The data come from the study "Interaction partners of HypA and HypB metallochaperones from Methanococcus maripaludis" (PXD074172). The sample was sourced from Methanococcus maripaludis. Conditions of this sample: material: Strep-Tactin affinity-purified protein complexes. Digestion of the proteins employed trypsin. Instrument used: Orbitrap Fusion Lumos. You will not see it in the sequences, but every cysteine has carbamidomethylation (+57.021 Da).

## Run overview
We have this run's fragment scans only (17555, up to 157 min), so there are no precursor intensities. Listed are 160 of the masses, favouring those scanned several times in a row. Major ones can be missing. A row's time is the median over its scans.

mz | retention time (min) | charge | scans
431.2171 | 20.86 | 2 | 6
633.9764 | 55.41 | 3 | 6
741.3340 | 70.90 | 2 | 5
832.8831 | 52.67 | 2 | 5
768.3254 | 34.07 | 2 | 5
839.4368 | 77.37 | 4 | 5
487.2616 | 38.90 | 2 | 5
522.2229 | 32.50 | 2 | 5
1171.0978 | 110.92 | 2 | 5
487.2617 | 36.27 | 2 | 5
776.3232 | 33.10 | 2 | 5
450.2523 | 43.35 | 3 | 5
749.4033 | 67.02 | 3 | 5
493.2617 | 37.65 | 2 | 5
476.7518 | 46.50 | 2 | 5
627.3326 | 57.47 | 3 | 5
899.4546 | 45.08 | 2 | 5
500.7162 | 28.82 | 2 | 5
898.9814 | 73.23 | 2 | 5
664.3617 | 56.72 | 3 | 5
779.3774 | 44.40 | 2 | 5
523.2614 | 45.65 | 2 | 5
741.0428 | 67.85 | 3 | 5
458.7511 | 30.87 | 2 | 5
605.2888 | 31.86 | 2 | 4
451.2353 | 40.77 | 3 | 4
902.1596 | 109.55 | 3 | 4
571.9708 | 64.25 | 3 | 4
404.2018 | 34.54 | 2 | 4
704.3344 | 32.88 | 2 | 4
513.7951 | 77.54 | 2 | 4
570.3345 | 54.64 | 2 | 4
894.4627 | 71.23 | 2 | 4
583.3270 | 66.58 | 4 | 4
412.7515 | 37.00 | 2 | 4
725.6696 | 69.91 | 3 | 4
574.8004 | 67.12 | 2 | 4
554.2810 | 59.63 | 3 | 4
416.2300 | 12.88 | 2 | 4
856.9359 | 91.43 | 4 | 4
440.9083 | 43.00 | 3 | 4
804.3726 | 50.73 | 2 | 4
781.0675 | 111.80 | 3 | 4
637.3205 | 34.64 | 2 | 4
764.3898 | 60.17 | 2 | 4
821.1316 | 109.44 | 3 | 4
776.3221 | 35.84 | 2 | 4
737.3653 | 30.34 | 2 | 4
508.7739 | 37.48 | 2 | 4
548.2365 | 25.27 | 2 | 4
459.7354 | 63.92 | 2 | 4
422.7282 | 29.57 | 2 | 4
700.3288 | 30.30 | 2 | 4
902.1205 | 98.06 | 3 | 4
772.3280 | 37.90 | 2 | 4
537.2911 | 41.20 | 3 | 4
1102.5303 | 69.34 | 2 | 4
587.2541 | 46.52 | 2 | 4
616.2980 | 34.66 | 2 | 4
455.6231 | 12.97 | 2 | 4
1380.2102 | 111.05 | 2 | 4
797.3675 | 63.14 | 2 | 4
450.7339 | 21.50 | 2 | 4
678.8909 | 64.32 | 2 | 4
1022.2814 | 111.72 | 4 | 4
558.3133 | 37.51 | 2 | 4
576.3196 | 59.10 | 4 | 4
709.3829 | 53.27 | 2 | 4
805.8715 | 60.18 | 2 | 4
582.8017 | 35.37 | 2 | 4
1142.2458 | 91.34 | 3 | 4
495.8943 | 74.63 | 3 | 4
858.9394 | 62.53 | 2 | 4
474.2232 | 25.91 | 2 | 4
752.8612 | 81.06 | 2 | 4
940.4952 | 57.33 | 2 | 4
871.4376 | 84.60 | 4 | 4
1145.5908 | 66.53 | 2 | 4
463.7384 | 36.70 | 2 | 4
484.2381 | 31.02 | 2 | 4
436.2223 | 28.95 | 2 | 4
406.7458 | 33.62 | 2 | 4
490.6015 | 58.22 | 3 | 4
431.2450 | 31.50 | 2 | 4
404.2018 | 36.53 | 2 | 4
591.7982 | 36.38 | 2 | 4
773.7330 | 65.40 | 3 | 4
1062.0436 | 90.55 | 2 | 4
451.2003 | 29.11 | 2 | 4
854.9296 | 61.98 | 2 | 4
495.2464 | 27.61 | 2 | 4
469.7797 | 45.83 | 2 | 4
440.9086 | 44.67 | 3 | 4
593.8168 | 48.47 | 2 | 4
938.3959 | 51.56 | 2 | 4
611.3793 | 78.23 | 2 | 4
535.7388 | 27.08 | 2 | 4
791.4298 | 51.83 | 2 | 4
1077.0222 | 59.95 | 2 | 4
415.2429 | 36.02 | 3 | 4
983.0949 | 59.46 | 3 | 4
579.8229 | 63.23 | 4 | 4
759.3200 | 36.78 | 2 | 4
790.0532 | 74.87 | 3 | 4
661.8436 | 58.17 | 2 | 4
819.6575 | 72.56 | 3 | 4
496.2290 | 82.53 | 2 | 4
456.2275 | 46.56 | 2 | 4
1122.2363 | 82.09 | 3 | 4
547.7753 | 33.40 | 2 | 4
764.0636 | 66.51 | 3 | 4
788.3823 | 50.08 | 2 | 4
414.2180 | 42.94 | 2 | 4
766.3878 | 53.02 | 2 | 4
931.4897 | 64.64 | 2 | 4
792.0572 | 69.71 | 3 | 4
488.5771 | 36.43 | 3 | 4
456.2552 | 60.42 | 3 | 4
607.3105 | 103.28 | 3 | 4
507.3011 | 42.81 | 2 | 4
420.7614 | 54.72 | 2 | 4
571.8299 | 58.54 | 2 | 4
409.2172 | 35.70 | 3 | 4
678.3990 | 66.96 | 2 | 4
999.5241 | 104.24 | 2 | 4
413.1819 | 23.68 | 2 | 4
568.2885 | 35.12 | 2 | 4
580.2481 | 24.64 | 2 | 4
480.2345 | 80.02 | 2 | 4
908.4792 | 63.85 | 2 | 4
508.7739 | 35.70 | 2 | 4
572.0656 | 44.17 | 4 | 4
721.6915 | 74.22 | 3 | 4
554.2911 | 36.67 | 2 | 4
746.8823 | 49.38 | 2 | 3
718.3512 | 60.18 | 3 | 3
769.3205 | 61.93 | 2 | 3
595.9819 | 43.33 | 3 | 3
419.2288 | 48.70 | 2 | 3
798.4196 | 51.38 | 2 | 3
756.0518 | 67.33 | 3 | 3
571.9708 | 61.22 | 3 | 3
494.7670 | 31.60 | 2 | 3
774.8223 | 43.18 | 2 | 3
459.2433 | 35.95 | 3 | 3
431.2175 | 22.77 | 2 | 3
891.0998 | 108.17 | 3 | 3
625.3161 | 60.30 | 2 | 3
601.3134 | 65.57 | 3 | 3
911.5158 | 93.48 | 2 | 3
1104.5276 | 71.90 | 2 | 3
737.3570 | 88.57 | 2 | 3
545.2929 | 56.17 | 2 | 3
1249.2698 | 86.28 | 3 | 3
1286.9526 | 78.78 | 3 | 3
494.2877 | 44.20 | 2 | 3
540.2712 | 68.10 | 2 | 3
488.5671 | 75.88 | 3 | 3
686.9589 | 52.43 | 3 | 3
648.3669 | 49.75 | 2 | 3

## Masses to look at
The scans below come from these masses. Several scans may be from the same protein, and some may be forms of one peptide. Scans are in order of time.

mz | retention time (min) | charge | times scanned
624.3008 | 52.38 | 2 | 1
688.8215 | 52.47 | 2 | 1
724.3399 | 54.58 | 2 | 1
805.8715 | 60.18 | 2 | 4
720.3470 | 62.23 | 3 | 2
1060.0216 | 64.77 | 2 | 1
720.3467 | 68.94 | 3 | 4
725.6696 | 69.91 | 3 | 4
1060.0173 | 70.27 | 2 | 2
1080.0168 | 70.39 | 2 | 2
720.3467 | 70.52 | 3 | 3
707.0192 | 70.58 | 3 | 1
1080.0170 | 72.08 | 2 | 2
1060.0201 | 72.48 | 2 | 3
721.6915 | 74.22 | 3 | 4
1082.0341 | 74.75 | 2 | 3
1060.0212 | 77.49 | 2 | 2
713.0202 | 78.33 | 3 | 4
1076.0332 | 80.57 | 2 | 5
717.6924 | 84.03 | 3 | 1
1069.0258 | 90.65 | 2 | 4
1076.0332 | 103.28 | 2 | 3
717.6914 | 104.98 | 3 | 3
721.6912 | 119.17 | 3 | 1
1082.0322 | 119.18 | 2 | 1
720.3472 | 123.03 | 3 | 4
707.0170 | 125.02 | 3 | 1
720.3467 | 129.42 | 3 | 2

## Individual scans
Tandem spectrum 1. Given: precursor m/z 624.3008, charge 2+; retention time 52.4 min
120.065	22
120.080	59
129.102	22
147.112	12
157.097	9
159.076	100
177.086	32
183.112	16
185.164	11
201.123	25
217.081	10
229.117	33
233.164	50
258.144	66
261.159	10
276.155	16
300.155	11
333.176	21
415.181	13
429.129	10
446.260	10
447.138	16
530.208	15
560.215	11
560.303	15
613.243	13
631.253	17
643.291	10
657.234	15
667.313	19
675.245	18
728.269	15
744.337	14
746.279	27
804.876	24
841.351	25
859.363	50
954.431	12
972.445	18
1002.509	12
Putative IDs: {"LDTDDDLAIVGT": 0.98}
From: S-layer protein (slp, Q6M088)
Peak identities: y2-H2O at 159.08, y3-H2O at 258.14, b8 at 859.36, b2 at 229.12, y2 at 177.09, b8-H2O at 841.35, a2 at 201.12, int VG-CO at 129.10, y1 at 120.07, b9 at 972.45, b6 at 675.25, y3 at 276.16, b6-H2O at 657.23, int DDLA at 415.18, b9-H2O at 954.43, int DLA at 300.16, b5 at 560.22, int DT at 217.08, int VG at 157.10

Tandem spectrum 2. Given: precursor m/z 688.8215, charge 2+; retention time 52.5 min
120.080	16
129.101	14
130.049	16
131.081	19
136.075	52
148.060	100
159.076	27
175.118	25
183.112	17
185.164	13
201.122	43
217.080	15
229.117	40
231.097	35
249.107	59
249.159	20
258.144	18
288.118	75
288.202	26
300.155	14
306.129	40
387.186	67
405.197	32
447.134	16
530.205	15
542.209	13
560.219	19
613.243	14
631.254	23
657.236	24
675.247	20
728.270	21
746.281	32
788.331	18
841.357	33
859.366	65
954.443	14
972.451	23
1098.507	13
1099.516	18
Compared with scan 1, the neutral mass is about 129.04 Da heavier. Shared peaks include that scan's b2, b5, b6, b8 and b9. Shifted by that mass: that scan's y1 to 249.11 (y2 here), y2 to 306.13 (y3 here), y3 to 405.20 (y4 here).
Putative IDs: {"LDTDDDLAIVGTE": 0.99}
From: S-layer protein (slp, Q6M088)
Peak identities: y1 at 148.06, y3-H2O at 288.12, y4-H2O at 387.19, b8 at 859.37, y2 at 249.11, a2 at 201.12, b2 at 229.12, y3 at 306.13, y2-H2O at 231.10, b8-H2O at 841.36, y4 at 405.20, int GT at 159.08, b6-H2O at 657.24, b9 at 972.45, b6 at 675.25, b5 at 560.22, int GT-CO at 131.08, int VGT at 258.14, b7 at 788.33, y1-H2O at 130.05, int DTDD at 447.13, int DT at 217.08, b9-H2O at 954.44, int DLA at 300.16, b5-H2O at 542.21

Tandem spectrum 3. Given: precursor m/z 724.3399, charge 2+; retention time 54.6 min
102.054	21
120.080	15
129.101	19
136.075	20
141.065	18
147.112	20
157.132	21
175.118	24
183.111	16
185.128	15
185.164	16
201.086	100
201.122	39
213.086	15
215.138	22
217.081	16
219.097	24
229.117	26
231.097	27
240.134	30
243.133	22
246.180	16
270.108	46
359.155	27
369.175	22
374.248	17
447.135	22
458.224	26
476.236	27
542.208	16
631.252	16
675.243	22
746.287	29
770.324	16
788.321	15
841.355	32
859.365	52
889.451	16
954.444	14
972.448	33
Relative to scan 2, the neutral mass is about 71.04 Da heavier. Shared peaks include scan 2's b2, b6, b7, b8 and b9. Moved by the same mass: that scan's y1 to 219.10 (y2 here), y4 to 476.24 (y5 here).
Putative IDs: {"LDTDDDLAIVGTEA": 0.90}
From: S-layer protein (slp, Q6M088)
Peak identities: y2-H2O at 201.09, b8 at 859.37, a2 at 201.12, b9 at 972.45, b8-H2O at 841.36, y4-H2O at 359.16, y5 at 476.24, int TE at 231.10, y5-H2O at 458.22, b2 at 229.12, y2 at 219.10, b6 at 675.24, int DTDD at 447.14, int LA-CO at 157.13, Imm-E at 102.05, b7-H2O at 770.32, int DT at 217.08, b5-H2O at 542.21, b7 at 788.32, int LA at 185.13, int TE-H2O at 213.09, b9-H2O at 954.44

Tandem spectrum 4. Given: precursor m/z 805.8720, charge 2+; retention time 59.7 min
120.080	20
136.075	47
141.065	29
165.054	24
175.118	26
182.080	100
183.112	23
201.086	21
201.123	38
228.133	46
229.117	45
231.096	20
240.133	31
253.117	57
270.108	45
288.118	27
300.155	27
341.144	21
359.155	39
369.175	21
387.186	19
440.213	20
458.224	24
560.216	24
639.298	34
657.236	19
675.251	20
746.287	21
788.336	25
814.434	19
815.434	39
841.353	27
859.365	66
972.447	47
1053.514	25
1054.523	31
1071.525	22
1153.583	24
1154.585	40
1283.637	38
Against scan 3, the neutral mass is about 163.06 Da heavier. Recurring here: that scan's b2, b6, b7, b8 and b9. Moved by the same mass: scan 3's y5 to 639.30 (y6 here).
Putative IDs: {"LDTDDDLAIVGTEAY": 0.99}
From: S-layer protein (slp, Q6M088)
Peak identities: y1 at 182.08, b8 at 859.37, y2 at 253.12, b9 at 972.45, Imm-Y at 136.08, b2 at 229.12, int GTE-H2O at 270.11, int GTEA at 359.16, a2 at 201.12, y6 at 639.30, b10-H2O M+1 at 1054.52, int GTE at 288.12, b8-H2O at 841.35, int DLA at 300.16, b10-H2O at 1053.51, b7 at 788.34, b5 at 560.22, b10 at 1071.53, int EA at 201.09, b6 at 675.25, int TE at 231.10, b6-H2O at 657.24, int VGTE at 387.19

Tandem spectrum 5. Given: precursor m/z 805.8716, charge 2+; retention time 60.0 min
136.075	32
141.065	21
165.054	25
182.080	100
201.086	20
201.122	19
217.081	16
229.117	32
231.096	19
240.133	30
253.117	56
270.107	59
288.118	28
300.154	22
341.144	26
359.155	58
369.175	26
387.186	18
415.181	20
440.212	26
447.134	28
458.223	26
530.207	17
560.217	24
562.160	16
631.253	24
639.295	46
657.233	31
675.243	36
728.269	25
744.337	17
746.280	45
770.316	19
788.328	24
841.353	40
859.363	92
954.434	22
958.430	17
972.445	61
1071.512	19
Same precursor as scan 4 and at about the same time. The peaks in common include that scan's b6, b7, b8, b9, b10, y1, y2 and y6.
Putative IDs: {"LDTDDDLAIVGTEAY": 0.99}
From: S-layer protein (slp, Q6M088)
Peak identities: y1 at 182.08, b8 at 859.36, b9 at 972.45, int GTE-H2O at 270.11, int GTEA at 359.16, y2 at 253.12, y6 at 639.30, b8-H2O at 841.35, b6 at 675.24, Imm-Y at 136.08, b2 at 229.12, b6-H2O at 657.23, int GTE at 288.12, int DTDD at 447.13, b5 at 560.22, b7 at 788.33, b9-H2O at 954.43, int DLA at 300.15, int EA at 201.09, int DDLA at 415.18, int TE at 231.10, b7-H2O at 770.32, a2 at 201.12, b10 at 1071.51, int VGTE at 387.19, int DT at 217.08

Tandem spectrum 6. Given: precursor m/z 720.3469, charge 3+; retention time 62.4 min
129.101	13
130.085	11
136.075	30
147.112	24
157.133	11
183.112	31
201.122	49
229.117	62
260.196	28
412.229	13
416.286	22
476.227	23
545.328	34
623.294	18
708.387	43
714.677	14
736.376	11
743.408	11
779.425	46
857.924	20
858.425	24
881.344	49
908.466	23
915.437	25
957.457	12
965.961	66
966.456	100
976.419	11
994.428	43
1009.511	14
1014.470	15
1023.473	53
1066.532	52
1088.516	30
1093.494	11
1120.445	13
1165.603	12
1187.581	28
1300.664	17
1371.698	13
Putative IDs: unknown

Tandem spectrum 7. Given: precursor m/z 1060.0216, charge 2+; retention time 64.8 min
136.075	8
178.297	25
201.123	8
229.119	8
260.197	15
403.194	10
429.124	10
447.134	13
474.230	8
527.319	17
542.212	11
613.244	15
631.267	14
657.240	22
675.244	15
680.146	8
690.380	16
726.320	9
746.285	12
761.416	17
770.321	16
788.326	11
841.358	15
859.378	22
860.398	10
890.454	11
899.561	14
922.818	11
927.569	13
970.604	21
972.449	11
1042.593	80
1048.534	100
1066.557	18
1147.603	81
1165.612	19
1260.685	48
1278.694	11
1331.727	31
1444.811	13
Against scan 4, this peptide measures about 508.30 Da heavier. Shared peaks include that scan's b2, b6, b7, b8 and b9. Moved by the same mass: scan 4's y1 to 690.38 (y6 here), y2 to 761.42 (y7 here), y6 to 1147.60 (y11 here).
Putative IDs: {"LDTDDDLAIVGTEAYE(-18.01)GVIK": 0.85}
From: S-layer protein (slp, Q6M088)
Peak identities: y10 at 1048.53, y11 at 1147.60, y12 at 1260.69, y13 at 1331.73, b6-H2O at 657.24, b8 at 859.38, y7 at 761.42, y5 at 527.32, y6 at 690.38, b7-H2O at 770.32, b6 at 675.24, b8-H2O at 841.36, y2 at 260.20, int DTDD at 447.13, y14 at 1444.81, y8 at 890.45, b9 at 972.45, b7 at 788.33, b5-H2O at 542.21, b2 at 229.12, Imm-Y at 136.08, a2 at 201.12

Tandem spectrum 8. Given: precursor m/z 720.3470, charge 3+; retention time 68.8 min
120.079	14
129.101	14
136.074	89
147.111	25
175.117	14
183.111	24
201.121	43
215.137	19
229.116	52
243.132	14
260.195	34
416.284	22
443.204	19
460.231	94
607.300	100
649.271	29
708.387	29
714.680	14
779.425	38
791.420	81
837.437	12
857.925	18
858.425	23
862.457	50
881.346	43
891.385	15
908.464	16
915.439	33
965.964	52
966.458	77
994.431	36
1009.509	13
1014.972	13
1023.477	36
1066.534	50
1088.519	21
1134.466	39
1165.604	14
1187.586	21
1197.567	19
Putative IDs: {"LDTDDDLAIVGTEAYEGVIK + a sodium ion in place of a proton (+21.982 Da) (site open)": 0.90}
From: S-layer protein (slp, Q6M088)
Peak identities: Imm-Y at 136.07, y18^2 M+1 at 966.46, b2 at 229.12, y18^2 at 965.96, y10 at 1066.53, a2 at 201.12, b8 at 881.35, y7 at 779.43, y19^2 at 1023.48, b9 at 994.43, y2 at 260.20, y17^2 at 915.44, y6 at 708.39, y1 at 147.11, y16^2 M+1 at 858.43, y4 at 416.28, y16^2 at 857.93, y8 at 908.46, y11 at 1165.60, y1-H2O at 129.10, p-NH3^3 at 714.68, y19-NH3^2 at 1014.97, y9 at 1009.51

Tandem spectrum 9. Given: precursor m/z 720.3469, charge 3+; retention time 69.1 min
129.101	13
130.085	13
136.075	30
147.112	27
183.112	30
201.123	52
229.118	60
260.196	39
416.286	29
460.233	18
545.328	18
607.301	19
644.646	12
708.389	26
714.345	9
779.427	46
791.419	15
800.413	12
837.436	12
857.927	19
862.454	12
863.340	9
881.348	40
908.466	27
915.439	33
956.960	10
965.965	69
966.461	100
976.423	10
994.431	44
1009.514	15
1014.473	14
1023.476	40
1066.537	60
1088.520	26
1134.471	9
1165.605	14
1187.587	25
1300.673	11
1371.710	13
Same precursor as scan 8 and at about the same time. The peaks in common include scan 8's y8, y9, y10, y11, y16^2, y17^2, y18^2 and y19^2.
Putative IDs: {"LDTDDDLAIVGTEAYEGVIK, carrying a sodium ion in place of a proton (+21.982 Da) at an undetermined site": 0.90}
From: S-layer protein (slp, Q6M088)
Peak identities: y18^2 M+1 at 966.46, y18^2 at 965.97, b2 at 229.12, y10 at 1066.54, a2 at 201.12, y7 at 779.43, b9 at 994.43, y19^2 at 1023.48, b8 at 881.35, y2 at 260.20, y17^2 at 915.44, Imm-Y at 136.08, y4 at 416.29, y1 at 147.11, y8 at 908.47, y6 at 708.39, y16^2 at 857.93, y5 at 545.33, y9 at 1009.51, y11 at 1165.61, y19-H2O^2 at 1014.47, y1-NH3 at 130.09, y1-H2O at 129.10, y15^2 at 800.41, b9-H2O at 976.42, y18-H2O^2 at 956.96, p-H2O^3 at 714.35, b8-H2O at 863.34

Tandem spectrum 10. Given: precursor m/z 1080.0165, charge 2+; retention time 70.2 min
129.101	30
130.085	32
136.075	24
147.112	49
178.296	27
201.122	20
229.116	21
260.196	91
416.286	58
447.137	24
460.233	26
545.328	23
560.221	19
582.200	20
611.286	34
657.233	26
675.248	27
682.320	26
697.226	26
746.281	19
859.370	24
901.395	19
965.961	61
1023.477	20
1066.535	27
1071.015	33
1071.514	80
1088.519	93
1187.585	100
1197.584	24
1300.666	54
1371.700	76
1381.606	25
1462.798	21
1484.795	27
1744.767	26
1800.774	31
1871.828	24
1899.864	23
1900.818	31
The same neutral mass as scan 9, in a different charge state. A modification may sit on another residue here, which would move the fragments between the two sites. Shared peaks include that scan's b2, y1, y2, y4, y5, y18^2 and y19^2.
Putative IDs: {"LDTDDDLAIVGTEAYEGVIK with a sodium ion in place of a proton (+21.982 Da); the site is not settled": 0.90}
From: S-layer protein (slp, Q6M088)
Peak identities: y11 at 1187.59, y10 at 1088.52, y2 at 260.20, b10 at 1071.51, y13 at 1371.70, y18^2 at 965.96, y4 at 416.29, y12 at 1300.67, y1 at 147.11, p-H2O^2 at 1071.02, y1-NH3 at 130.09, b17 at 1800.77, y1-H2O at 129.10, b6 at 675.25, y14 at 1484.80, b6-H2O at 657.23, b8 at 859.37, int DTDD at 447.14, Imm-Y at 136.08, y5 at 545.33, b18 at 1899.86, b2 at 229.12, y19^2 at 1023.48, a2 at 201.12, b5 at 560.22

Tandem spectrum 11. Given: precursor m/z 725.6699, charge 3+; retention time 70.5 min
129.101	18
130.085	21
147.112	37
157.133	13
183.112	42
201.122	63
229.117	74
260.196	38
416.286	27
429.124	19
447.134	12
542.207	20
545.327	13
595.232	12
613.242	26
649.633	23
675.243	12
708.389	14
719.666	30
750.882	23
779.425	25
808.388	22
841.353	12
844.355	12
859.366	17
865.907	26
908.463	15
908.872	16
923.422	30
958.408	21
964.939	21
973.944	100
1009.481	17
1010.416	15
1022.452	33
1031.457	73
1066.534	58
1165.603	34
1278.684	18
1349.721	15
Putative IDs: no reliable match

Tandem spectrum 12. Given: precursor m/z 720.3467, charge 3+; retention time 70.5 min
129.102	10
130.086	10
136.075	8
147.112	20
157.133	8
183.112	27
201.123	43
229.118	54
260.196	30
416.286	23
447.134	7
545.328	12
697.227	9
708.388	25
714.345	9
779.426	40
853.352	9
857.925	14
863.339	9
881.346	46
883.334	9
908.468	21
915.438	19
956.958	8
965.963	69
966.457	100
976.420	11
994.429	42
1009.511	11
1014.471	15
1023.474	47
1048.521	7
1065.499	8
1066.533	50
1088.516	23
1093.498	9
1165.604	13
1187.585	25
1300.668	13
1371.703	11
Same neutral mass and time as scan 10, whose y4, y5, y10, y11, y12, y13, y18^2 and y19^2 recur. So it is probably the same peptide, though this scan can't settle it alone.
Putative IDs: no peptide assigned

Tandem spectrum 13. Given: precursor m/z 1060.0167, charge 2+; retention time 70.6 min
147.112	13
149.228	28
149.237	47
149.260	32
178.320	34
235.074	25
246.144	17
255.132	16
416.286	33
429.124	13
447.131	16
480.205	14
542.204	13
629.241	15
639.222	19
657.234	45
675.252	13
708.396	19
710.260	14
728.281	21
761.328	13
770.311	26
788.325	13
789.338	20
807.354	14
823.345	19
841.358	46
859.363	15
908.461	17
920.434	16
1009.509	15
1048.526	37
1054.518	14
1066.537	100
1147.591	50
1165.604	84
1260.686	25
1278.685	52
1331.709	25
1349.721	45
Putative IDs: {"LDT(-18.01)DDDLAIVGTEAYEGVIK": 0.20, "LD(-18.01)TDDDLAIVGTEAYEGVIK": 0.20, "LDTD(-18.01)DDLAIVGTEAYEGVIK": 0.20, "LDTDD(-18.01)DLAIVGTEAYEGVIK": 0.20}
These differ only in where the modification sits.
From: S-layer protein (slp, Q6M088), if the peptide is right
Peak identities, taking the likeliest candidate: y10 at 1066.54, y11 at 1165.60, y12 at 1278.69, y11-H2O at 1147.59, b8 at 841.36, y13 at 1349.72, b6 at 657.23, y10-H2O at 1048.53, y4 at 416.29, b7 at 770.31, y13-H2O at 1331.71, y12-H2O at 1260.69, b8-H2O at 823.35, b6-H2O at 639.22, y6 at 708.40, y8 at 908.46, y9 at 1009.51, a6 at 629.24, y1 at 147.11, int DT(-18.01)DD at 429.12, b5 at 542.20

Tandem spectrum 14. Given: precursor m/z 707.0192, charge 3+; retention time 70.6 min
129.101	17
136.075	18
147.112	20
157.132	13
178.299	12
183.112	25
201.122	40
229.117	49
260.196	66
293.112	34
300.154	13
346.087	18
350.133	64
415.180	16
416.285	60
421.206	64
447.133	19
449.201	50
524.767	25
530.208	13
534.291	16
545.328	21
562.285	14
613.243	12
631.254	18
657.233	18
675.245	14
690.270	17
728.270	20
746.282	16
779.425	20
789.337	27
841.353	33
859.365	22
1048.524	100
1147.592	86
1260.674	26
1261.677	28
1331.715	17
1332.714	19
Same neutral mass as scan 7, in a different charge state, but 6 min later. A modification may sit on another residue here, which would move the fragments between the two sites. The peaks in common include that scan's b2, b6, b8, y2, y10, y11, y12 and y13.
Putative IDs: {"LDTDDDLAIVGT(-18.01)EAYEGVIK": 0.55, "LDTDDDLAIVGTE(-18.01)AYEGVIK": 0.35}
These differ only in where the modification sits.
From: S-layer protein (slp, Q6M088)
Peak identities, taking the likeliest candidate: y10 at 1048.52, y11 at 1147.59, y2 at 260.20, int YEG at 350.13, y4 at 416.29, int YEGV at 449.20, b2 at 229.12, a2 at 201.12, int YE at 293.11, b8-H2O at 841.35, y12 M+1 at 1261.68, y12 at 1260.67, y10^2 at 524.77, b8 at 859.37, y5 at 545.33, y1 at 147.11, y7 at 779.43, y13 M+1 at 1332.71, int DTDD at 447.13, int DDD at 346.09, Imm-Y at 136.08, b6-H2O at 657.23, y1-H2O at 129.10, y13 at 1331.72, int DDLA at 415.18, b6 at 675.25, int DLA at 300.15

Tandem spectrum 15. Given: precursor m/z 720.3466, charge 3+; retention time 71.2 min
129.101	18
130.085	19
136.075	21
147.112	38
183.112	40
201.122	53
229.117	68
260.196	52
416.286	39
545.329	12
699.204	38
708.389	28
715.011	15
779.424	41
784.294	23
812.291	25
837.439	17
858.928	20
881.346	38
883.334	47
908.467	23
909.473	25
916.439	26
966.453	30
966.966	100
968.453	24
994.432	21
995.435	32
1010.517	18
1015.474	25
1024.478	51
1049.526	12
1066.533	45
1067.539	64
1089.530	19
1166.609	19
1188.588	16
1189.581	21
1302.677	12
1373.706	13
Same neutral mass as scan 10, in a different charge state. A modification may sit on another residue here, which would move the fragments between the two sites. The peaks in common include that scan's b2, y1, y2, y4 and y5.
Putative IDs: {"LDTDDDLAIVGTEAYEGVIK, carrying a sodium ion in place of a proton (+21.982 Da) at an undetermined site": 0.90}
From: S-layer protein (slp, Q6M088)
Peak identities: b2 at 229.12, a2 at 201.12, y2 at 260.20, y10 at 1066.53, y7 at 779.42, y4 at 416.29, y1 at 147.11, b8 at 881.35, y6 at 708.39, y8 M+1 at 909.47, y8 at 908.47, b9 at 994.43, Imm-Y at 136.08, y1-NH3 at 130.09, y1-H2O at 129.10, y5 at 545.33

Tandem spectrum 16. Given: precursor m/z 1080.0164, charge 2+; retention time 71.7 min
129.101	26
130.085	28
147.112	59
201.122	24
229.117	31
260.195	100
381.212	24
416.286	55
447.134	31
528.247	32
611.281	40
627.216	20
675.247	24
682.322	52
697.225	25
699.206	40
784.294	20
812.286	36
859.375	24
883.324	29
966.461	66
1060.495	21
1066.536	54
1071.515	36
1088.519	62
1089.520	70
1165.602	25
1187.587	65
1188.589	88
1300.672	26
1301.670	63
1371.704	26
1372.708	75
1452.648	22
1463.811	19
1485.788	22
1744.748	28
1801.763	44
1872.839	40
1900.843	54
Putative IDs: {"LDTDDDLAIVGTEAYEGVIK + a sodium ion in place of a proton (+21.982 Da) (site open)": 0.40}
From: S-layer protein (slp, Q6M088), if the peptide is right
Peak identities: y2 at 260.20, y11 M+1 at 1188.59, y10 M+1 at 1089.52, y11 at 1187.59, y10 at 1088.52, y1 at 147.11, y4 at 416.29, b10 at 1071.52, int DTDD at 447.13, b2 at 229.12, y1-NH3 at 130.09, y12 at 1300.67, y1-H2O at 129.10, y13 at 1371.70, b8 at 859.38, a2 at 201.12, b6 at 675.25

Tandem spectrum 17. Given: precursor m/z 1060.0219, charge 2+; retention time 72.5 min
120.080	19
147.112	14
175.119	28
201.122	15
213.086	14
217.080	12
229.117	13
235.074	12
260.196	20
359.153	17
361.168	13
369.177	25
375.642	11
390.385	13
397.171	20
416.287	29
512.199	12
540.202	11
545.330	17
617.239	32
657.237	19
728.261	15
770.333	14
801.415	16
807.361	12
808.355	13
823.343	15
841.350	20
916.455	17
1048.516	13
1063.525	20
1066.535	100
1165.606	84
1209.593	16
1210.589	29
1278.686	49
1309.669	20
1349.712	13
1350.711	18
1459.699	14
Putative IDs: {"LDT(-18.01)DDDLAIVGTEAYEGVIK": 0.20, "LDTD(-18.01)DDLAIVGTEAYEGVIK": 0.20, "LDTDD(-18.01)DLAIVGTEAYEGVIK": 0.20, "LDTDDD(-18.01)LAIVGTEAYEGVIK": 0.20}
These differ only in where the modification sits.
From: S-layer protein (slp, Q6M088)
Peak identities, taking the likeliest candidate: y10 at 1066.54, y11 at 1165.61, y12 at 1278.69, y4 at 416.29, b8 at 841.35, y2 at 260.20, b6 at 657.24, y13 M+1 at 1350.71, int GTEA at 359.15, y5 at 545.33, b8-H2O at 823.34, a2 at 201.12, y1 at 147.11, y10-H2O at 1048.52, b2 at 229.12, y13 at 1349.71

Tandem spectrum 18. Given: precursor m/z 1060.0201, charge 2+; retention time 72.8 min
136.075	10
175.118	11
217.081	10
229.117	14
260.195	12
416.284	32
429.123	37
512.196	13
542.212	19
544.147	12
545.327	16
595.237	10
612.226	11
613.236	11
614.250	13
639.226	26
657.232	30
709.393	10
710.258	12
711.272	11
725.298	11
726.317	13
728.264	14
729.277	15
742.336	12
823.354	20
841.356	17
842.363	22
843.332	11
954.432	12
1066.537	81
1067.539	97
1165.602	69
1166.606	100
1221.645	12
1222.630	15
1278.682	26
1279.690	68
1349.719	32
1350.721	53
Putative IDs: {"LDT(-18.01)DDDLAIVGTEAYEGVIK": 0.25, "LDTD(-18.01)DDLAIVGTEAYEGVIK": 0.25, "LDTDD(-18.01)DLAIVGTEAYEGVIK": 0.25, "LDTDDD(-18.01)LAIVGTEAYEGVIK": 0.10}
These differ only in where the modification sits.
From: S-layer protein (slp, Q6M088)
Peak identities, taking the likeliest candidate: y11 M+1 at 1166.61, y10 M+1 at 1067.54, y10 at 1066.54, y11 at 1165.60, int DT(-18.01)DD at 429.12, y4 at 416.28, y13 at 1349.72, b6 at 657.23, b6-H2O at 639.23, y12 at 1278.68, b5 at 542.21, b8 at 841.36, y5 at 545.33, b2 at 229.12, b9 at 954.43, y2 at 260.20, Imm-Y at 136.08

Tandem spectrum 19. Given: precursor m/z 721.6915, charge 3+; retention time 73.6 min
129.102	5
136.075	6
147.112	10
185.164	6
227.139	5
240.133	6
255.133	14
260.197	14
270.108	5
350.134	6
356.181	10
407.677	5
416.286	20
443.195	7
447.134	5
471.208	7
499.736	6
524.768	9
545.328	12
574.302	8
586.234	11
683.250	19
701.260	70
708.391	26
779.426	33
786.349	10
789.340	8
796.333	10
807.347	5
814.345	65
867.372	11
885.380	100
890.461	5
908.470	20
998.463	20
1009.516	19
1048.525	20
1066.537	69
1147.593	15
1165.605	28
Relative to scan 8, the neutral mass is about 4.03 Da heavier. The peaks in common include scan 8's y2, y4, y6, y7, y8, y9, y10 and y11. Shifted by that mass: scan 8's b8 to 885.38, b9 to 998.46.
Putative IDs: {"(+26.02)-LDTDDDLAIVGTEAYEGVIK": 0.85}
From: S-layer protein (slp, Q6M088)
Peak identities: b8 at 885.38, b6 at 701.26, y10 at 1066.54, b7 at 814.35, y7 at 779.43, y11 at 1165.61, y6 at 708.39, y10-H2O at 1048.53, y4 at 416.29, b9 at 998.46, y8 at 908.47, y9 at 1009.52, b6-H2O at 683.25, y11-H2O at 1147.59, b2 at 255.13, y2 at 260.20, y5 at 545.33, b5 at 586.23, b8-H2O at 867.37, a7 at 786.35, b7-H2O at 796.33, b3 at 356.18, y1 at 147.11, y10-H2O^2 at 524.77, y11-H2O^2 at 574.30, b4 at 471.21, int YEG at 350.13, Imm-Y at 136.08, int DTDD at 447.13, a2 at 227.14, y1-H2O at 129.10, y8-H2O at 890.46

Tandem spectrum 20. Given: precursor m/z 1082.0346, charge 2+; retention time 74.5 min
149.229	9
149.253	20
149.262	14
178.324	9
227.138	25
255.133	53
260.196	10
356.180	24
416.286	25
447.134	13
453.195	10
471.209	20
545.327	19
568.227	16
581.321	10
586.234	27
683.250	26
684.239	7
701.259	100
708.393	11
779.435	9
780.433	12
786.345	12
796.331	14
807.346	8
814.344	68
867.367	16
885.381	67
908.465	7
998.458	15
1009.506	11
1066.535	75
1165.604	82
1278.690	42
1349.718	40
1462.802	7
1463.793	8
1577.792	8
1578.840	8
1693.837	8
The same neutral mass as scan 19, in a different charge state. Shared peaks include that scan's y4, y5, y6, y7, y8, y9, y10 and y11.
Putative IDs: {"(+26.02)-LDTDDDLAIVGTEAYEGVIK": 0.85}
From: S-layer protein (slp, Q6M088)
Peak identities: b6 at 701.26, y11 at 1165.60, y10 at 1066.54, b7 at 814.34, b8 at 885.38, b2 at 255.13, y12 at 1278.69, y13 at 1349.72, b5 at 586.23, b6-H2O at 683.25, a2 at 227.14, y4 at 416.29, b3 at 356.18, b4 at 471.21, y5 at 545.33, b8-H2O at 867.37, b5-H2O at 568.23, b9 at 998.46, b7-H2O at 796.33, int DTDD at 447.13, a7 at 786.35, y9 at 1009.51, y6 at 708.39, b4-H2O at 453.20, y2 at 260.20, y7 at 779.44, y14 M+1 at 1463.79, y14 at 1462.80, y8 at 908.47

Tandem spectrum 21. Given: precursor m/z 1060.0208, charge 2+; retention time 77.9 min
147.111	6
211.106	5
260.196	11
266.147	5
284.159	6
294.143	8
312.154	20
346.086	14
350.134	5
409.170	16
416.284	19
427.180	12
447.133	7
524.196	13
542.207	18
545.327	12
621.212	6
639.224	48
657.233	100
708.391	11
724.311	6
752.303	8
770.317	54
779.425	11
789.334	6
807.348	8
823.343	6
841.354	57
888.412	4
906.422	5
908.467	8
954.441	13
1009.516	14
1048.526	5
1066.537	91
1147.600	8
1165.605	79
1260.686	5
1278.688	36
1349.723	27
Relative to scan 15, the neutral mass is about 39.99 Da lighter. Shared peaks include scan 15's y1, y2, y4, y5, y6, y7, y8 and y10. Moved by the same mass: that scan's b8 to 841.35, b9 to 954.44.
Putative IDs: {"LD(-18.01)TDDDLAIVGTEAYEGVIK": 0.75, "LDT(-18.01)DDDLAIVGTEAYEGVIK": 0.10}
These differ only in where the modification sits.
From: S-layer protein (slp, Q6M088)
Peak identities, taking the likeliest candidate: b6 at 657.23, y10 at 1066.54, y11 at 1165.61, b8 at 841.35, b7 at 770.32, b6-H2O at 639.22, y12 at 1278.69, y13 at 1349.72, b3 at 312.15, y4 at 416.28, b5 at 542.21, b4-H2O at 409.17, int DDD at 346.09, y9 at 1009.52, b5-H2O at 524.20, b9 at 954.44, b4 at 427.18, y5 at 545.33, y7 at 779.43, y2 at 260.20, y6 at 708.39, y8 at 908.47, b3-H2O at 294.14, b7-H2O at 752.30, y11-H2O at 1147.60, int TDDD at 447.13, b8-H2O at 823.34, y1 at 147.11, a3 at 284.16, y10-H2O at 1048.53, int YEG at 350.13, y12-H2O at 1260.69, b2 at 211.11

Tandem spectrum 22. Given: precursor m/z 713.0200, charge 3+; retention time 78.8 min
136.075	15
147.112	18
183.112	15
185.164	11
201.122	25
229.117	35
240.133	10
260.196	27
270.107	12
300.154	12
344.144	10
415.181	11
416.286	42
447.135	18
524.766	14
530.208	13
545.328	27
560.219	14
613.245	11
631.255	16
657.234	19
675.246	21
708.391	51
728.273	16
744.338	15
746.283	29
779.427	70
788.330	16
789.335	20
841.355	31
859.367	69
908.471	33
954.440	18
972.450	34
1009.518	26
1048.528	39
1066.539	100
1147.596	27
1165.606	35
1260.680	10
Against scan 7, this peptide measures about 18.01 Da heavier. The peaks in common include that scan's b2, b6, b7, b8, b9 and y2. Shifted by that mass: scan 7's y5 to 545.33, y6 to 708.39, y7 to 779.43, y8 to 908.47, y10 to 1066.54.
Putative IDs: {"LDTDDDLAIVGTEAYEGVIK": 0.99}
From: S-layer protein (slp, Q6M088)
Peak identities: y10 at 1066.54, y7 at 779.43, b8 at 859.37, y6 at 708.39, y4 at 416.29, y10-H2O at 1048.53, b2 at 229.12, y11 at 1165.61, b9 at 972.45, y8 at 908.47, b8-H2O at 841.36, y11-H2O at 1147.60, y2 at 260.20, y5 at 545.33, y9 at 1009.52, a2 at 201.12, b6 at 675.25, b6-H2O at 657.23, int DTDD at 447.14, y1 at 147.11, b9-H2O at 954.44, b7 at 788.33, Imm-Y at 136.08, y10-H2O^2 at 524.77, b5 at 560.22, int DLA at 300.15, int DDLA at 415.18, int DDL at 344.14, y12-H2O at 1260.68

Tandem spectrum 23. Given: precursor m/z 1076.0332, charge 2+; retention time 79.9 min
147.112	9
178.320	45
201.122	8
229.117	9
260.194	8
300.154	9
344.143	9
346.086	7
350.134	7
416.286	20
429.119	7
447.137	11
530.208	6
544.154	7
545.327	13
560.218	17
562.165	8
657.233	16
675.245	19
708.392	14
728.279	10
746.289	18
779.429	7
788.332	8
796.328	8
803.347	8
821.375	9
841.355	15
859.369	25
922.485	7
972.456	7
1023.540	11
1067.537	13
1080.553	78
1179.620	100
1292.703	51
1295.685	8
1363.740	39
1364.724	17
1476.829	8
Compared with scan 22, this peptide measures about 14.01 Da heavier. Recurring here: that scan's b8, b9, y1, y2, y4, y5, y6 and y7. Shifted by that mass: scan 22's y8 to 922.49, y9 to 1023.54, y10 to 1080.55, y11 to 1179.62.
Putative IDs: {"LDTDDDLAIVGTE(+14.02)AYEGVIK": 0.90}
From: S-layer protein (slp, Q6M088)
Peak identities: y11 at 1179.62, y10 at 1080.55, y12 at 1292.70, y13 at 1363.74, b8 at 859.37, y4 at 416.29, b6 at 675.25, b5 at 560.22, b6-H2O at 657.23, b8-H2O at 841.36, y6 at 708.39, y5 at 545.33, int DTDD at 447.14, y9 at 1023.54, b2 at 229.12, int DLA at 300.15, y1 at 147.11, int DDL at 344.14, a2 at 201.12, y14 at 1476.83, y2 at 260.19, b7 at 788.33, b9 at 972.46, y8 at 922.49, int YEG at 350.13, int DDD at 346.09, y7 at 779.43

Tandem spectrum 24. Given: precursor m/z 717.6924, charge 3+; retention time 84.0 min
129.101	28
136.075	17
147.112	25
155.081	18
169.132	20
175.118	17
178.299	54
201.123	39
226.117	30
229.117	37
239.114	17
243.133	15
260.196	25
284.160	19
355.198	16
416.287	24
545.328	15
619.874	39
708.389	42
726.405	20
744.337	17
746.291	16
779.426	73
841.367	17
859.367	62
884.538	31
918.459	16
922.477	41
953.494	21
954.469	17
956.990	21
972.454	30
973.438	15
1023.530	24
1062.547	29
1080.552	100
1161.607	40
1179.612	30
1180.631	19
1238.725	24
Same neutral mass as scan 23, at another charge, but 4 min later. The peaks in common include scan 23's y4, y5, y6, y7, y8, y9, y10 and y11.
Putative IDs: {"LDTDDDLAIVGTE(+14.02)AYEGVIK": 0.90}
From: S-layer protein (slp, Q6M088)
Peak identities: y10 at 1080.55, y7 at 779.43, b8 at 859.37, y6 at 708.39, y8 at 922.48, y11-H2O at 1161.61, a2 at 201.12, b2 at 229.12, b9 at 972.45, y11 at 1179.61, y10-H2O at 1062.55, y1-H2O at 129.10, y2 at 260.20, y1 at 147.11, y4 at 416.29, y9 at 1023.53, Imm-Y at 136.08, b8-H2O at 841.37, y5 at 545.33

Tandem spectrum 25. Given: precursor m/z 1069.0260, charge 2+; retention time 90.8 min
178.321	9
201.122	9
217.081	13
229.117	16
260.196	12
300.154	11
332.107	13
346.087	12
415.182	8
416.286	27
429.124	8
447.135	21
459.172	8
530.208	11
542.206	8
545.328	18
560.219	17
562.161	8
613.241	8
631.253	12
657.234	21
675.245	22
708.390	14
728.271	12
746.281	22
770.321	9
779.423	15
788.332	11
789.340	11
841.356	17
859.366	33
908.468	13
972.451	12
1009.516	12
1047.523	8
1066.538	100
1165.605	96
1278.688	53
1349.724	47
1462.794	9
Same neutral mass as scan 22, at another charge, but 12 min later. Recurring here: scan 22's y4, y5, y6, y7, y8, y9, y10 and y11.
Putative IDs: {"LDTDDDLAIVGTEAYEGVIK": 0.99}
From: S-layer protein (slp, Q6M088)
Peak identities: y10 at 1066.54, y11 at 1165.61, y12 at 1278.69, y13 at 1349.72, b8 at 859.37, y4 at 416.29, b6 at 675.25, b6-H2O at 657.23, int DTDD at 447.14, y5 at 545.33, b8-H2O at 841.36, b5 at 560.22, b2 at 229.12, y7 at 779.42, y6 at 708.39, int DTD at 332.11, int DT at 217.08, y8 at 908.47, int DDD at 346.09, y2 at 260.20, b9 at 972.45, y9 at 1009.52, b7 M+1 at 789.34, b7 at 788.33, int DLA at 300.15, a2 at 201.12, b7-H2O at 770.32, int DDDL at 459.17, int DDLA at 415.18, b5-H2O at 542.21

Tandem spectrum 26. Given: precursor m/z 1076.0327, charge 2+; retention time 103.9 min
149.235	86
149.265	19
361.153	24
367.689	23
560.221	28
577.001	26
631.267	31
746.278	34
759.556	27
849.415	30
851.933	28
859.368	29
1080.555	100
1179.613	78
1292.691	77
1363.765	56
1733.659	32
Putative IDs: {"LDTDDDLAIVGTE(+14.02)AYEGVIK": 0.20, "LDTDDDLAIVGTEAYE(+14.02)GVIK": 0.20}
These differ only in where the modification sits.
From: S-layer protein (slp, Q6M088), if the peptide is right
Peak identities, taking the likeliest candidate: y10 at 1080.56, y11 at 1179.61, y12 at 1292.69, y13 at 1363.77, b8 at 859.37, b5 at 560.22

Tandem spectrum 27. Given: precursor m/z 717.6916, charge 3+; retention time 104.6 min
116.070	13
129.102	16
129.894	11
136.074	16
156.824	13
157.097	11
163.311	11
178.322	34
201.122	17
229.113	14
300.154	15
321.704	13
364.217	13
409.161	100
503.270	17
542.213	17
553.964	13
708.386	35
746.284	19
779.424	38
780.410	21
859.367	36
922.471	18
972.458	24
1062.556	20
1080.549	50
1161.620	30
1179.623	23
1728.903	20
Putative IDs: {"LDTDDDLAIVGTE(+14.02)AYEGVIK": 0.40}
From: S-layer protein (slp, Q6M088), if the peptide is right
Peak identities: y10 at 1080.55, y7 at 779.42, b8 at 859.37, y6 at 708.39, y11-H2O at 1161.62, b9 at 972.46, y11 at 1179.62, y10-H2O at 1062.56, y8 at 922.47, b5-H2O at 542.21, y9-H2O^2 at 503.27, a2 at 201.12, Imm-Y at 136.07, y1-H2O at 129.10, int DLA at 300.15, b2 at 229.11, int VG at 157.10

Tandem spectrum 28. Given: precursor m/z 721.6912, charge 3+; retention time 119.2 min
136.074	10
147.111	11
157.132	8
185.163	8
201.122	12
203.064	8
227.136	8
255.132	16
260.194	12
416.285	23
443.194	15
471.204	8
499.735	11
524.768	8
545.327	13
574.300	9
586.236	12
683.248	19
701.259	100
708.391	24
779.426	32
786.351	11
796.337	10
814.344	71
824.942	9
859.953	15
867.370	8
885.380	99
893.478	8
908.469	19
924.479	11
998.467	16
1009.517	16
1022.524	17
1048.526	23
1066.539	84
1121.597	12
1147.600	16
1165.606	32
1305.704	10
Same precursor as scan 19, but 46 min later. Shared peaks include that scan's y4, y5, y6, y7, y8, y9, y10 and y11.
Putative IDs: {"(+26.02)-LDTDDDLAIVGTEAYEGVIK": 0.85}
From: S-layer protein (slp, Q6M088)
Peak identities: b6 at 701.26, b8 at 885.38, y10 at 1066.54, b7 at 814.34, y11 at 1165.61, y7 at 779.43, y6 at 708.39, y10-H2O at 1048.53, y4 at 416.29, y8 at 908.47, b6-H2O at 683.25, y9 at 1009.52, b9 at 998.47, b2 at 255.13, y11-H2O at 1147.60, y5 at 545.33, y2 at 260.19, b5 at 586.24, a7 at 786.35, y1 at 147.11, b7-H2O at 796.34, Imm-Y at 136.07, y11-H2O^2 at 574.30, y10-H2O^2 at 524.77, b8-H2O at 867.37, b4 at 471.20, a2 at 227.14

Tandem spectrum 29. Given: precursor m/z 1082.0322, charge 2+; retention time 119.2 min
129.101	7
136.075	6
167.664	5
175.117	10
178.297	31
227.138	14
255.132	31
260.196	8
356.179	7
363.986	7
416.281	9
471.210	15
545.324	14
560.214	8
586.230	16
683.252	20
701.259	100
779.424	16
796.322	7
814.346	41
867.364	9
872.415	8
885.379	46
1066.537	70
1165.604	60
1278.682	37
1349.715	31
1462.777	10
Same neutral mass as scan 28, in a different charge state and at about the same time. Recurring here: that scan's b7, b8, y2, y4, y5, y7, y10 and y11.
Putative IDs: {"(+26.02)-LDTDDDLAIVGTEAYEGVIK": 0.90}
From: S-layer protein (slp, Q6M088)
Peak identities: b6 at 701.26, y10 at 1066.54, y11 at 1165.60, b8 at 885.38, b7 at 814.35, y12 at 1278.68, y13 at 1349.72, b2 at 255.13, b6-H2O at 683.25, y7 at 779.42, b5 at 586.23, b4 at 471.21, y5 at 545.32, a2 at 227.14, y4 at 416.28, b8-H2O at 867.36, y2 at 260.20, b3 at 356.18, b7-H2O at 796.32, y1-H2O at 129.10, Imm-Y at 136.08

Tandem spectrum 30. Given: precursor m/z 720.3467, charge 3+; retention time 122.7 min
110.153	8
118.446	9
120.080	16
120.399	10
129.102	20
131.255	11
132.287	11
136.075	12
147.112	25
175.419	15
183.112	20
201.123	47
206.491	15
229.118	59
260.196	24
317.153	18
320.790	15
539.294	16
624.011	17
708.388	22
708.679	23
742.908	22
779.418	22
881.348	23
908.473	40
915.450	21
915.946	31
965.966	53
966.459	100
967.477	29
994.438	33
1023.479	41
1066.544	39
The same neutral mass as scan 10, at another charge, but 52 min later. A modification may sit on another residue here, which would move the fragments between the two sites. The peaks in common include scan 10's b2, y1, y2, y18^2 and y19^2.
Putative IDs: {"LDTDDDLAIVGTEAYEGVIK + a sodium ion in place of a proton (+21.982 Da) (site open)": 0.90}
From: S-layer protein (slp, Q6M088)
Peak identities: b2 at 229.12, y18^2 at 965.97, a2 at 201.12, y19^2 at 1023.48, y8 at 908.47, y10 at 1066.54, b9 at 994.44, y17^2 M+1 at 915.95, y1 at 147.11, y2 at 260.20, b8 at 881.35, y7 at 779.42, y6 at 708.39, y17^2 at 915.45, y1-H2O at 129.10, Imm-Y at 136.08

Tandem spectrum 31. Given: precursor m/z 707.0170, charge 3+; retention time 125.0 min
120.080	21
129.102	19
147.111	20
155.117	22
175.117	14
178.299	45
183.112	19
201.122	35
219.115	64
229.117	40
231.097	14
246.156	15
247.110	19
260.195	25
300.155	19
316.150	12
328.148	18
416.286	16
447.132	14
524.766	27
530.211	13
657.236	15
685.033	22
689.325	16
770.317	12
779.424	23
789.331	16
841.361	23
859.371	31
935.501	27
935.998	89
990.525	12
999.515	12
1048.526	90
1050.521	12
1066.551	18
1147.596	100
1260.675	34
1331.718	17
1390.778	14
Putative IDs: {"LDTDDDLAIVGT(-18.01)EAYEGVIK": 0.25, "LDTDDDLAIVGTE(-18.01)AYEGVIK": 0.15}
These differ only in where the modification sits.
From: S-layer protein (slp, Q6M088), if the peptide is right
Peak identities, taking the likeliest candidate: y11 at 1147.60, y10 at 1048.53, b2 at 229.12, a2 at 201.12, y12 at 1260.68, b8 at 859.37, y10^2 at 524.77, y2 at 260.20, b8-H2O at 841.36, y7 at 779.42, y1 at 147.11, y1-H2O at 129.10, int DLA at 300.16, y13 at 1331.72, y4 at 416.29, b6-H2O at 657.24, int DTDD at 447.13, b7-H2O at 770.32

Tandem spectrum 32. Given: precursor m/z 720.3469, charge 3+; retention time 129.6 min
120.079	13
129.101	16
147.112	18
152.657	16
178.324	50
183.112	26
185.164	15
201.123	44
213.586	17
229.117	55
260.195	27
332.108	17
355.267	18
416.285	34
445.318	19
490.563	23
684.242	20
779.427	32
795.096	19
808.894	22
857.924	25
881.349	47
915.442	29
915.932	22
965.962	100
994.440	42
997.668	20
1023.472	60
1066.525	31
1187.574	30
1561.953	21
Same precursor as scan 9, but 60 min later. A modification may sit on another residue here, which would move the fragments between the two sites. Recurring here: that scan's y2, y4, y7, y10, y16^2, y17^2, y18^2 and y19^2.
Putative IDs: {"LDTDDDLAIVGTEAYEGVIK with a sodium ion in place of a proton (+21.982 Da) (unlocalised)": 0.90}
From: S-layer protein (slp, Q6M088)
Peak identities: y18^2 at 965.96, y19^2 at 1023.47, b2 at 229.12, b8 at 881.35, a2 at 201.12, b9 at 994.44, y4 at 416.29, y7 at 779.43, y10 at 1066.53, y17^2 at 915.44, y2 at 260.20, y16^2 at 857.92, y1 at 147.11, int DTD at 332.11, y1-H2O at 129.10

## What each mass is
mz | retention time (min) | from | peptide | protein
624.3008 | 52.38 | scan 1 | LDTDDDLAIVGT | slp
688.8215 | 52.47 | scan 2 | LDTDDDLAIVGTE | slp
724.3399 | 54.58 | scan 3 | LDTDDDLAIVGTEA | slp
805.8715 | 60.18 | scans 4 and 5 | LDTDDDLAIVGTEAY | slp
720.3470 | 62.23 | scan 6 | unassigned | -
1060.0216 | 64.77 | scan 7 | LDTDDDLAIVGTEAYE(-18.01)GVIK | slp
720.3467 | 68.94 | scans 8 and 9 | LDTDDDLAIVGTEAYEGVIK and a sodium ion in place of a proton (+21.982 Da), position not fixed by the fragments | slp
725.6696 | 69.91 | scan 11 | unassigned | -
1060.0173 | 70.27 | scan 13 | LDT(-18.01)DDDLAIVGTEAYEGVIK (only a guess) | slp, if the peptide is right
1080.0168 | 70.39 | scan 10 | LDTDDDLAIVGTEAYEGVIK with a sodium ion in place of a proton (+21.982 Da) (unlocalised) | slp
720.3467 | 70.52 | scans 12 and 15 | LDTDDDLAIVGTEAYEGVIK, carrying a sodium ion in place of a proton (+21.982 Da) at an undetermined site | slp
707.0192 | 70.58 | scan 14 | LDTDDDLAIVGT(-18.01)EAYEGVIK (site uncertain) | slp
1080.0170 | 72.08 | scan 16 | LDTDDDLAIVGTEAYEGVIK and a sodium ion in place of a proton (+21.982 Da), position not fixed by the fragments (only a guess) | slp, if the peptide is right
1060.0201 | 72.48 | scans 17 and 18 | LDT(-18.01)DDDLAIVGTEAYEGVIK (site uncertain) | slp
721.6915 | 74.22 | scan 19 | (+26.02)-LDTDDDLAIVGTEAYEGVIK | slp
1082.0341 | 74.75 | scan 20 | (+26.02)-LDTDDDLAIVGTEAYEGVIK | slp
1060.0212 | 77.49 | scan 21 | LD(-18.01)TDDDLAIVGTEAYEGVIK (site uncertain) | slp
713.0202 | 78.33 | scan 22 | LDTDDDLAIVGTEAYEGVIK | slp
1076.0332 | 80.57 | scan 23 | LDTDDDLAIVGTE(+14.02)AYEGVIK | slp
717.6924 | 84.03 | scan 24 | LDTDDDLAIVGTE(+14.02)AYEGVIK | slp
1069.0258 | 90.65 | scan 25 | LDTDDDLAIVGTEAYEGVIK | slp
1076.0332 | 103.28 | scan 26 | LDTDDDLAIVGTE(+14.02)AYEGVIK (only a guess) | slp, if the peptide is right
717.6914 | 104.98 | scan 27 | LDTDDDLAIVGTE(+14.02)AYEGVIK (only a guess) | slp, if the peptide is right
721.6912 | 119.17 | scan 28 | (+26.02)-LDTDDDLAIVGTEAYEGVIK | slp
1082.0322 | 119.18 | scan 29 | (+26.02)-LDTDDDLAIVGTEAYEGVIK | slp
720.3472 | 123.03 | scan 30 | LDTDDDLAIVGTEAYEGVIK plus a sodium ion in place of a proton (+21.982 Da), site not determined | slp
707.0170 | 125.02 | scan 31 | LDTDDDLAIVGT(-18.01)EAYEGVIK (only a guess) | slp, if the peptide is right
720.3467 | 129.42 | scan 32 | LDTDDDLAIVGTEAYEGVIK and a sodium ion in place of a proton (+21.982 Da), position not fixed by the fragments | slp

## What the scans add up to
- Scans 1, 2, 3, 4, 5, 7, 8, 9, 10, 14, 15, 17, 18, 19, 20, 21, 22, 23, 24, 25, 28, 29, 30 and 32: 5 peptides of S-layer protein (slp, Q6M088). These scans cover residues 263-282 of its 575 residues. Scans 13, 16, 26, 27 and 31 may belong here too.